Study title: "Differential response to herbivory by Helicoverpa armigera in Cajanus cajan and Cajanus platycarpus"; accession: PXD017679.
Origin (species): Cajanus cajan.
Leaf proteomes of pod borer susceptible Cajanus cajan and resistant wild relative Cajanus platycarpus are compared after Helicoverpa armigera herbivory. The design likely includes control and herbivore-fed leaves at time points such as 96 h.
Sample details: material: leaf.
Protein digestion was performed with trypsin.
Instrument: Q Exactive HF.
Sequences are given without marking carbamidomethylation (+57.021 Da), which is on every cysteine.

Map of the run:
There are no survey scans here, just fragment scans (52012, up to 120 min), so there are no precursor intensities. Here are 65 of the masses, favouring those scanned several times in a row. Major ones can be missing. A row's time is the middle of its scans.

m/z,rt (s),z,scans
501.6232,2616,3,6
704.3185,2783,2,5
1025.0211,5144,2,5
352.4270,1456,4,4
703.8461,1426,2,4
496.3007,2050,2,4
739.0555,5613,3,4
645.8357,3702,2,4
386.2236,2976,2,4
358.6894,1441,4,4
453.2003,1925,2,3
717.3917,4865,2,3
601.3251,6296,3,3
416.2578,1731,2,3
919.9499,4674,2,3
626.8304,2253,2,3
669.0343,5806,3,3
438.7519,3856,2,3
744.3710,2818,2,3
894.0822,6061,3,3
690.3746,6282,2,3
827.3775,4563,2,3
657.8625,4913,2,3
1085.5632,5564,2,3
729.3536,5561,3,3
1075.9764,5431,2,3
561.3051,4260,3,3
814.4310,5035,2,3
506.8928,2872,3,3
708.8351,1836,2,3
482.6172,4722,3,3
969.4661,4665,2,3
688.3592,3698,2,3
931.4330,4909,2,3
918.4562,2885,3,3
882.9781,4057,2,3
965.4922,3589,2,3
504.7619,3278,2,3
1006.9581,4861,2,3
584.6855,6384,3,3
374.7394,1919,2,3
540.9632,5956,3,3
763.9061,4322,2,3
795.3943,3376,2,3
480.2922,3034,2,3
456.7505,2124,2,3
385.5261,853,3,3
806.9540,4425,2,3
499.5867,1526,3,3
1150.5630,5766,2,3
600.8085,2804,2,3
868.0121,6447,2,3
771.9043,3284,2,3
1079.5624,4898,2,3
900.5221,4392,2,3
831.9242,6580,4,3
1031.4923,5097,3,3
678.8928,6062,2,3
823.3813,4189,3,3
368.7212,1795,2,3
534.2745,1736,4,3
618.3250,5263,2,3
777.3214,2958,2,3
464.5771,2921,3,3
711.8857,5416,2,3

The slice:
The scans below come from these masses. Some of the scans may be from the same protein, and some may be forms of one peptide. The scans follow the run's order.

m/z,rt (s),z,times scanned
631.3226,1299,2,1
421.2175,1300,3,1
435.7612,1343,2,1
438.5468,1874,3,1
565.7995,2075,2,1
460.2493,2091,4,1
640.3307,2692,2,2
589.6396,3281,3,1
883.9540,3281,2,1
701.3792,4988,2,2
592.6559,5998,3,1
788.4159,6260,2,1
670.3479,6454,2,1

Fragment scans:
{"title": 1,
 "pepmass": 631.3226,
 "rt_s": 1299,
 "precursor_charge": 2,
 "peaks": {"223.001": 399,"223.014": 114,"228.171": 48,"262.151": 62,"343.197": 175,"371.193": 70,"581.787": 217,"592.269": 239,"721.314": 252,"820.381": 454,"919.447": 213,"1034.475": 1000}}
Peptide: VKDVVESNESR
ID confidence: very strong, 99%
Source protein: Histidine--tRNA ligase, cytoplasmic (KK1_016029, A0A151T3C3)
Interpreted peaks: b_2 = 228.171, y_2 = 262.151, b_3 = 343.197, y_10++ = 581.787, y_5 = 592.269, y_6 = 721.314, y_7 = 820.381, y_8 = 919.447, y_9 = 1034.475

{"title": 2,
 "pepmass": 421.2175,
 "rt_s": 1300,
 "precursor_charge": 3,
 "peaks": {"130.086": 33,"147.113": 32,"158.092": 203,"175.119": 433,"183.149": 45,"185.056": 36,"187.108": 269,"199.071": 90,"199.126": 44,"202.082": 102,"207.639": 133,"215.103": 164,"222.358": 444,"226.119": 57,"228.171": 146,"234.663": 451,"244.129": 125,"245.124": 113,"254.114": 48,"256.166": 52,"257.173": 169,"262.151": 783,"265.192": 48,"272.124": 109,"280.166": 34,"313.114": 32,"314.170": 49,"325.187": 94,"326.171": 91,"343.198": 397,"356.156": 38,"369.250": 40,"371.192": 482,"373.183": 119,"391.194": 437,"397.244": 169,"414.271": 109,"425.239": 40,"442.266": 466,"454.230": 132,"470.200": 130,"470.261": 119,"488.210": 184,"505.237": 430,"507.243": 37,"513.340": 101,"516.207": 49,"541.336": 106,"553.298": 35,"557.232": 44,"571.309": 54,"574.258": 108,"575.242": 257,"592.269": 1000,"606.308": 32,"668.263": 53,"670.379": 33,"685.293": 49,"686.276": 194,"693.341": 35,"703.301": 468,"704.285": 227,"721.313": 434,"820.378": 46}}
The same neutral mass as scan 1, at another charge and at about the same time. Recurring here: that scan's b_2, b_3, y_2, y_5, y_6 and y_7.
Peptide: VKDVVESNESR
ID confidence: very strong, 99%
Source protein: Histidine--tRNA ligase, cytoplasmic (KK1_016029, A0A151T3C3)
Interpreted peaks: y_1-NH3 = 158.092, y_1 = 175.119, int. DV-CO = 187.108, int. SN = 202.082, int. DV = 215.103, b_2 = 228.171, int. KD = 244.129, y_2-NH3 = 245.124, y_2 = 262.151, int. DVV = 314.170, b_3-H2O = 325.187, b_3-NH3 = 326.171, b_3 = 343.198, y_3-H2O = 373.183, y_3 = 391.194, a_4 = 414.271, b_4-NH3 = 425.239, b_4 = 442.266, y_4-NH3 = 488.210, y_4 = 505.237, a_5 = 513.340, b_5 = 541.336, y_5-H2O = 574.258, y_5-NH3 = 575.242, y_5 = 592.269, b_6 = 670.379, y_6-H2O = 703.301, y_6-NH3 = 704.285, y_6 = 721.313, y_7 = 820.378

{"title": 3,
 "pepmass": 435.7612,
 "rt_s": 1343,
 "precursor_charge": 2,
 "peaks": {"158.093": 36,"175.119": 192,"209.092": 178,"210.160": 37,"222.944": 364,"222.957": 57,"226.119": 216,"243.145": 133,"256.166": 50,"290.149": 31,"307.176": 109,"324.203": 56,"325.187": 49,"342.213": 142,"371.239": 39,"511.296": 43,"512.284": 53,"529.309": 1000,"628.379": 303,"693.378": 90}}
Peptide: NKVPSVAR
ID confidence: moderate, 80%
Runners-up: none of these - very weak, 20%
Source protein: Histidine--tRNA ligase, cytoplasmic (KK1_016029, A0A151T3C3), if the peptide is right
Interpreted peaks: y_1-NH3 = 158.093, y_1 = 175.119, b_2-NH3 = 226.119, b_2 = 243.145, b_3-H2O = 324.203, b_3-NH3 = 325.187, b_3 = 342.213, y_5-H2O = 511.296, y_5-NH3 = 512.284, y_5 = 529.309, y_6 = 628.379

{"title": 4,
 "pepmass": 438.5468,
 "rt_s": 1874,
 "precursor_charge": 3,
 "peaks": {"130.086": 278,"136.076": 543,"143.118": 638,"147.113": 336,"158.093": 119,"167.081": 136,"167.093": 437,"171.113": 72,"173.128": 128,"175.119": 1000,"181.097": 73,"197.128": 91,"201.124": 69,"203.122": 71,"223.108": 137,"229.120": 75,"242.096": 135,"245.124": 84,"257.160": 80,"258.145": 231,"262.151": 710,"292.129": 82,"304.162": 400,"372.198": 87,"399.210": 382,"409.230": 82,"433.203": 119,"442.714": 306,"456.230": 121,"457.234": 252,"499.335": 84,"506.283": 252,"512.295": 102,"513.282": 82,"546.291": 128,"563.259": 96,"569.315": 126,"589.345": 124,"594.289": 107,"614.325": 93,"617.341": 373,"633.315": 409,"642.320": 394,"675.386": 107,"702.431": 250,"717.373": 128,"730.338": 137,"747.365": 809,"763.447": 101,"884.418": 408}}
Peptide: AVQMHNSLEER
ID confidence: very strong, 99%
Source protein: Nuclear pore complex protein Nup88 (KK1_020069, A0A151U9I0)
Interpreted peaks: a_2 = 143.118, y_1-NH3 = 158.093, b_2 = 171.113, int. SL-CO = 173.128, y_1 = 175.119, int. SL = 201.124, y_2 = 304.162, y_3 = 433.203, y_7++ = 442.714, y_4 = 546.291, y_9-H2O++ = 563.259, y_5 = 633.315, y_6-NH3 = 730.338, y_6 = 747.365, y_7 = 884.418

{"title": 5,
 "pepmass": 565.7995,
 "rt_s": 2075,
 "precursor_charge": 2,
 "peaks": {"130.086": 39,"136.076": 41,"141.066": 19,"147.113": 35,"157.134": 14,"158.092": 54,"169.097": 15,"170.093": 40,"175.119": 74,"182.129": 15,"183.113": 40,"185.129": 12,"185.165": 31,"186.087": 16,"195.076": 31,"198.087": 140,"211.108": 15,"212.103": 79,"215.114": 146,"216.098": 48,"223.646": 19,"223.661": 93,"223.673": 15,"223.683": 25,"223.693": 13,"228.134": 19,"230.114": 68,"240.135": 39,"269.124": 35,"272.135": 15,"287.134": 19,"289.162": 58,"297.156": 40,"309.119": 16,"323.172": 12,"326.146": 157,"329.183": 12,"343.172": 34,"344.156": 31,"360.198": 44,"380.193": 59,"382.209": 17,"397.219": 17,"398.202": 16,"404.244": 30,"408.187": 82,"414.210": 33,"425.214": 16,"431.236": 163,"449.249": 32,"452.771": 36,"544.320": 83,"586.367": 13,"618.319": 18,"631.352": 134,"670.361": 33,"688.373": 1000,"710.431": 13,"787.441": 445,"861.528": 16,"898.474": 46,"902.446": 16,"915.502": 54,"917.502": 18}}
Peptide: GGTQVGSIAAGGR
ID confidence: very strong, 99%
Source protein: Histidine--tRNA ligase, cytoplasmic (KK1_016029, A0A151T3C3)
Interpreted peaks: int. IA-CO = 157.134, y_1-NH3 = 158.092, y_1 = 175.119, int. IA = 185.129, int. AGG = 186.087, b_3-H2O = 198.087, int. TQ-H2O = 212.103, y_2-NH3 = 215.114, b_3 = 216.098, int. QV = 228.134, int. TQ = 230.114, int. GTQ-H2O = 269.124, y_3-NH3 = 272.135, int. GTQ = 287.134, y_3 = 289.162, b_4-H2O = 326.146, int. TQV = 329.183, y_4-NH3 = 343.172, b_4 = 344.156, y_4 = 360.198, y_5-NH3 = 414.210, b_5-H2O = 425.214, y_5 = 431.236, y_10-H2O++ = 449.249, y_6 = 544.320, y_7 = 631.352, y_8-H2O = 670.361, y_8 = 688.373, y_9 = 787.441, y_10-NH3 = 898.474, y_10 = 915.502

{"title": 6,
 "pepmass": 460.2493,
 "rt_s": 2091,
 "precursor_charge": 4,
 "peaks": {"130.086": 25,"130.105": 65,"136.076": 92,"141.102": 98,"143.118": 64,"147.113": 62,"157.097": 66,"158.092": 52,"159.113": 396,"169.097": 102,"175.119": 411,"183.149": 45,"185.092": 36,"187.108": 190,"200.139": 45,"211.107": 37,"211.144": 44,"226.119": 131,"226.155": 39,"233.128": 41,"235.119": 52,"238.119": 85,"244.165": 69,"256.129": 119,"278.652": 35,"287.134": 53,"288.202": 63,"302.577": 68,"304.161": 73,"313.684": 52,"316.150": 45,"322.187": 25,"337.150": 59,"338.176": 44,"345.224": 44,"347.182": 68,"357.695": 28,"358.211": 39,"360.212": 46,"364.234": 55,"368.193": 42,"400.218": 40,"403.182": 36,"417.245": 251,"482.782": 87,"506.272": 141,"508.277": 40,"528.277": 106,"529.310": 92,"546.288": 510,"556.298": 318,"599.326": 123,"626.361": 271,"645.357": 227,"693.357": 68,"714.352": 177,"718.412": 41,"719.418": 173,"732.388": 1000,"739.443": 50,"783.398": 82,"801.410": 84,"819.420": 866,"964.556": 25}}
Peptide: unassigned

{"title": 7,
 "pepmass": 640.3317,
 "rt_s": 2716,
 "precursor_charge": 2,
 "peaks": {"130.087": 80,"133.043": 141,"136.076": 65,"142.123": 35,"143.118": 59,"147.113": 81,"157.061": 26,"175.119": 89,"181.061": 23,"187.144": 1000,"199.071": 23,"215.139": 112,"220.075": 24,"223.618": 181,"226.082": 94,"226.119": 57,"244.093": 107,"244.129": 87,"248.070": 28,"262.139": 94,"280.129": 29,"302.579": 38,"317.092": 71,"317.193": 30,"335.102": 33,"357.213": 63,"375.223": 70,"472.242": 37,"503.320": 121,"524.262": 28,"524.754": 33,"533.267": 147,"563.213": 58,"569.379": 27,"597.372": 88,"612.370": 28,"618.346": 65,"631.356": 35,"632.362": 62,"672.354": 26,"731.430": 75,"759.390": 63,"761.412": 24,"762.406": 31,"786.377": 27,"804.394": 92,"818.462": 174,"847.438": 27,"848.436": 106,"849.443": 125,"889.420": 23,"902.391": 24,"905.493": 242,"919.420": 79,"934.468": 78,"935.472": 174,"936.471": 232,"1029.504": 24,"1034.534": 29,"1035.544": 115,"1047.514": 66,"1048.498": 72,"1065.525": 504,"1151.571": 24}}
Peptide: TICSSIDKLDK
ID confidence: very strong, 99%
Source protein: Histidine--tRNA ligase, cytoplasmic (KK1_016029, A0A151T3C3)
Interpreted peaks: y_1-NH3 = 130.087, immonium C(cam) = 133.043, y_1 = 147.113, a_2 = 187.144, b_2 = 215.139, int. CS-CO = 220.075, y_2-H2O = 244.129, int. CS = 248.070, y_2 = 262.139, int. CSS-H2O = 317.092, int. CSS = 335.102, y_3-H2O = 357.213, y_3 = 375.223, int. DKLD = 472.242, y_4 = 503.320, y_9-H2O++ = 524.262, y_9-NH3++ = 524.754, y_9++ = 533.267, y_5 = 618.346, y_6 = 731.430, y_7 = 818.462, y_8 = 905.493, y_9-H2O = 1047.514, y_9-NH3 = 1048.498, y_9 = 1065.525

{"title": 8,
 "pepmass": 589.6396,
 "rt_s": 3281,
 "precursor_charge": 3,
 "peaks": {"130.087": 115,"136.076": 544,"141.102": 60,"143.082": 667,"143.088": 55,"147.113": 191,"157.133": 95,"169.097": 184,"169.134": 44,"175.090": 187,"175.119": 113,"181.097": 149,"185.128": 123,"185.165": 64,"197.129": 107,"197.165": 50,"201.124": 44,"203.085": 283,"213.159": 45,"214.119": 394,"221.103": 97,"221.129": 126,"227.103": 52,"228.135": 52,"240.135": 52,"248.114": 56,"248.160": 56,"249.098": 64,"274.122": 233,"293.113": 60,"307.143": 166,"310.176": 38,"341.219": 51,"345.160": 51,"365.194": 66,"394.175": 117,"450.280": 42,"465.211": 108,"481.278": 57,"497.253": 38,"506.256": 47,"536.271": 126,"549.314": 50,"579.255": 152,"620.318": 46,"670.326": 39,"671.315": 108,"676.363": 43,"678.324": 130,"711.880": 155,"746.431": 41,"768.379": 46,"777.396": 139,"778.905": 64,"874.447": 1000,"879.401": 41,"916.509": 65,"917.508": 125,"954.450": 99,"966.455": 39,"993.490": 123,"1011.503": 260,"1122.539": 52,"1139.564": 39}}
Peptide: AAAMALVQHPVVNASCK
ID confidence: very strong, 99%
Source protein: Dihydrolipoamide acetyltransferase component of pyruvate dehydrogenase complex (KK1_008291, A0A151TPZ6)
Interpreted peaks: y_1-NH3 = 130.087, b_2 = 143.082, y_1 = 147.113, int. AL-CO = 157.133, int. PV-CO = 169.134, int. AM-CO = 175.090, int. AL = 185.128, int. LV-CO = 185.165, int. PV = 197.129, int. AM = 203.085, int. LV = 213.159, b_3 = 214.119, int. VQ = 228.135, int. AAM = 274.122, y_2 = 307.143, int. LVQ = 341.219, b_4 = 345.160, int. VQH = 365.194, y_3 = 394.175, y_4 = 465.211, int. PVVNA = 481.278, y_9-H2O++ = 497.253, y_9++ = 506.256, y_5 = 579.255, y_12++ = 676.363, y_6 = 678.324, y_13++ = 711.880, y_7 = 777.396, y_8 = 874.447, y_9-H2O = 993.490, y_9 = 1011.503, y_10-NH3 = 1122.539, y_10 = 1139.564

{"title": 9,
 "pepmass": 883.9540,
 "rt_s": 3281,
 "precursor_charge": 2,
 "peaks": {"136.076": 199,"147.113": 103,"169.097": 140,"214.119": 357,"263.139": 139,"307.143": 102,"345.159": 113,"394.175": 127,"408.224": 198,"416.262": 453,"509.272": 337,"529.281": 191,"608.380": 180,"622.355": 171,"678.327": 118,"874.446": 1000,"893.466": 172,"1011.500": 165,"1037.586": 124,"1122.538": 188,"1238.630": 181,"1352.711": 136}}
Same neutral mass as scan 8, at another charge and at about the same time. The peaks in common include scan 8's b_3, b_4, y_1, y_2, y_3, y_6, y_8 and y_9.
Peptide: AAAMALVQHPVVNASCK
ID confidence: very strong, 99%
Source protein: Dihydrolipoamide acetyltransferase component of pyruvate dehydrogenase complex (KK1_008291, A0A151TPZ6)
Interpreted peaks: y_1 = 147.113, b_3 = 214.119, y_2 = 307.143, b_4 = 345.159, y_3 = 394.175, b_6 = 529.281, y_6 = 678.327, y_8 = 874.446, b_9 = 893.466, y_9 = 1011.500, y_10-NH3 = 1122.538, y_11 = 1238.630

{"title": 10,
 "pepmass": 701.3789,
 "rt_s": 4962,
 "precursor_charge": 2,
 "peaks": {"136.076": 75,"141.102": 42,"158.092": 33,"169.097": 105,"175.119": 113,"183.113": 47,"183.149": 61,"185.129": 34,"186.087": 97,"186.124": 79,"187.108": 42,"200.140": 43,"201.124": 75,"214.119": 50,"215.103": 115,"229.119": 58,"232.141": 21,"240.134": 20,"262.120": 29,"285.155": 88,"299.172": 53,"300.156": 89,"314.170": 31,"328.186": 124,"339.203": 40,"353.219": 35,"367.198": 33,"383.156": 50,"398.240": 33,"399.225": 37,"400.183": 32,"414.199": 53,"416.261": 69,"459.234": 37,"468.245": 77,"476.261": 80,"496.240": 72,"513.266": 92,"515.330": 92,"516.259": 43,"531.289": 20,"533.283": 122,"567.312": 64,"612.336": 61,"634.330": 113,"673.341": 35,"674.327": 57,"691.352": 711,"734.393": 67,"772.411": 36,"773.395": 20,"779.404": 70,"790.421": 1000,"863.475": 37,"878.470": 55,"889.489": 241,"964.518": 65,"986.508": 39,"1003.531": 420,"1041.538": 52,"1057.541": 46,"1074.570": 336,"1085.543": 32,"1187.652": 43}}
Peptide: VDIANVVGTGPFGR
ID confidence: very strong, 99%
Source protein: Dihydrolipoamide acetyltransferase component of pyruvate dehydrogenase complex (KK1_008291, A0A151TPZ6)
Interpreted peaks: y_1-NH3 = 158.092, y_1 = 175.119, int. IA = 185.129, int. AN = 186.087, int. NV-CO = 186.124, a_2 = 187.108, int. DI-CO = 201.124, int. NV = 214.119, b_2 = 215.103, int. DI = 229.119, y_2 = 232.141, int. ANV = 285.155, int. IAN = 299.172, int. DIA = 300.156, b_3 = 328.186, int. IANV = 398.240, b_4 = 399.225, int. DIAN = 414.199, y_4-NH3 = 459.234, y_4 = 476.261, b_5-NH3 = 496.240, b_5 = 513.266, y_5-NH3 = 516.259, y_5 = 533.283, b_6 = 612.336, y_6 = 634.330, y_7-H2O = 673.341, y_7-NH3 = 674.327, y_7 = 691.352, y_8-H2O = 772.411, y_8-NH3 = 773.395, y_8 = 790.421, y_9 = 889.489, y_10-NH3 = 986.508, y_10 = 1003.531, y_11-NH3 = 1057.541, y_11 = 1074.570, y_12 = 1187.652

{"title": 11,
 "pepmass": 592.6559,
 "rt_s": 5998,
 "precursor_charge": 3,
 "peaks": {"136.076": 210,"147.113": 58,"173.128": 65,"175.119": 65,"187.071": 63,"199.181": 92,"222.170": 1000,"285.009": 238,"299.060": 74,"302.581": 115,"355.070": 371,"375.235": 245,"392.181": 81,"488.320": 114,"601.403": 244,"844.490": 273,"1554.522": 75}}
Peptide: LIYDLADQGGELLSLR
ID confidence: strong, 90%
Source protein: Histidine--tRNA ligase, cytoplasmic (KK1_016029, A0A151T3C3)
Interpreted peaks: immonium Y = 136.076, y_1 = 175.119, a_2 = 199.181, y_3 = 375.235, int. IYD = 392.181, y_4 = 488.320, y_5 = 601.403, y_8 = 844.490

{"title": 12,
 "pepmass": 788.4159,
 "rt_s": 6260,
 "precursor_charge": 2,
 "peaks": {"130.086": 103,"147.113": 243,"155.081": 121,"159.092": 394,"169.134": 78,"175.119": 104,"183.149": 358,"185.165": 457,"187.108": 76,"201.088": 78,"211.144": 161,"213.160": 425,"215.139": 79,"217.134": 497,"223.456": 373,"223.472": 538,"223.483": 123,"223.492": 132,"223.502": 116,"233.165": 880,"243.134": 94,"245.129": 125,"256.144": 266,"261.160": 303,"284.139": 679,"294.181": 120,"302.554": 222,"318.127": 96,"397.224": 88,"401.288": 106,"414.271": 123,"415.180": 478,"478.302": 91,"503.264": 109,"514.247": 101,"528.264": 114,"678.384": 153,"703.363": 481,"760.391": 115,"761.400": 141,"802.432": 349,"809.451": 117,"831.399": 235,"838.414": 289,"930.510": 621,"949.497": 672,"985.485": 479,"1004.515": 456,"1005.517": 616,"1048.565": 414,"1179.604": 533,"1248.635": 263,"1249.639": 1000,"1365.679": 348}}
Peptide: IPWMVFVGEQEIK
ID confidence: very strong, 99%
Source protein: Histidine--tRNA ligase, cytoplasmic (KK1_016029, A0A151T3C3)
Interpreted peaks: y_1-NH3 = 130.086, y_1 = 147.113, immonium W = 159.092, a_2 = 183.149, b_2 = 211.144, b_3 = 397.224, int. PWM = 415.180, int. PWMV = 514.247, b_4 = 528.264, y_6 = 703.363, y_7 = 802.432, y_8 = 949.497, y_9 = 1048.565, y_10 = 1179.604, y_11 = 1365.679

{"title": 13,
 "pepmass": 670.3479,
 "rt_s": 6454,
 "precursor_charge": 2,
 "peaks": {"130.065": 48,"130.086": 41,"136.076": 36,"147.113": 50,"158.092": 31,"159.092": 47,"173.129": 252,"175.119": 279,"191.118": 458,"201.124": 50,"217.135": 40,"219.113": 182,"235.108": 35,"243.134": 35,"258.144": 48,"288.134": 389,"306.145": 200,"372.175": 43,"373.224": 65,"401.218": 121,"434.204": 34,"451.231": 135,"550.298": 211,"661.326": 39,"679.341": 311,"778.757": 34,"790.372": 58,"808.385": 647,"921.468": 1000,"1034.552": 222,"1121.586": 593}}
Peptide: AFSIIEEVFER
ID confidence: very strong, 99%
Source protein: Histidine--tRNA ligase, cytoplasmic (KK1_016029, A0A151T3C3)
Interpreted peaks: y_1-NH3 = 158.092, int. SI-CO = 173.129, y_1 = 175.119, a_2 = 191.118, int. SI = 201.124, b_2 = 219.113, int. FS = 235.108, int. IE = 243.134, b_3-H2O = 288.134, b_3 = 306.145, int. IEE = 372.175, b_4-H2O = 401.218, y_3-NH3 = 434.204, y_3 = 451.231, y_4 = 550.298, y_5-H2O = 661.326, y_5 = 679.341, y_6-H2O = 790.372, y_6 = 808.385, y_7 = 921.468, y_8 = 1034.552, y_9 = 1121.586

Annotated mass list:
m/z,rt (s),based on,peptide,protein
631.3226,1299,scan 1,VKDVVESNESR,"Histidine--tRNA ligase, cytoplasmic (A0A151T3C3)"
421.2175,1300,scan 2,VKDVVESNESR,"Histidine--tRNA ligase, cytoplasmic (A0A151T3C3)"
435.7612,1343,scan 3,NKVPSVAR (uncertain),"Histidine--tRNA ligase, cytoplasmic (A0A151T3C3), if the peptide is right"
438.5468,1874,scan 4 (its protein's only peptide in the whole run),AVQMHNSLEER,Nuclear pore complex protein Nup88 (A0A151U9I0) (rests on one peptide)
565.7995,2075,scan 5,GGTQVGSIAAGGR,"Histidine--tRNA ligase, cytoplasmic (A0A151T3C3)"
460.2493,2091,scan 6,unknown,-
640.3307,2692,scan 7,TICSSIDKLDK,"Histidine--tRNA ligase, cytoplasmic (A0A151T3C3)"
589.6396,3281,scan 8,AAAMALVQHPVVNASCK,Dihydrolipoamide acetyltransferase component of pyruvate dehydrogenase complex (A0A151TPZ6)
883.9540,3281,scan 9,AAAMALVQHPVVNASCK,Dihydrolipoamide acetyltransferase component of pyruvate dehydrogenase complex (A0A151TPZ6)
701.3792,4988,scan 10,VDIANVVGTGPFGR,Dihydrolipoamide acetyltransferase component of pyruvate dehydrogenase complex (A0A151TPZ6)
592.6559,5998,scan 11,LIYDLADQGGELLSLR,"Histidine--tRNA ligase, cytoplasmic (A0A151T3C3)"
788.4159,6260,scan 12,IPWMVFVGEQEIK,"Histidine--tRNA ligase, cytoplasmic (A0A151T3C3)"
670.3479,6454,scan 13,AFSIIEEVFER,"Histidine--tRNA ligase, cytoplasmic (A0A151T3C3)"

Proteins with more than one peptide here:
- Scans 1, 2, 5, 7, 11, 12 and 13: 6 peptides of Histidine--tRNA ligase, cytoplasmic (KK1_016029, A0A151T3C3). These scans cover residues 341-351, 374-384, 411-426, 532-542, 643-655 and 748-760 of its 792 residues. Scan 3 may belong here too.
- Scans 8, 9 and 10: 2 peptides of Dihydrolipoamide acetyltransferase component of pyruvate dehydrogenase complex (KK1_008291, A0A151TPZ6). These scans cover residues 184-197 and 267-283 of its 431 residues.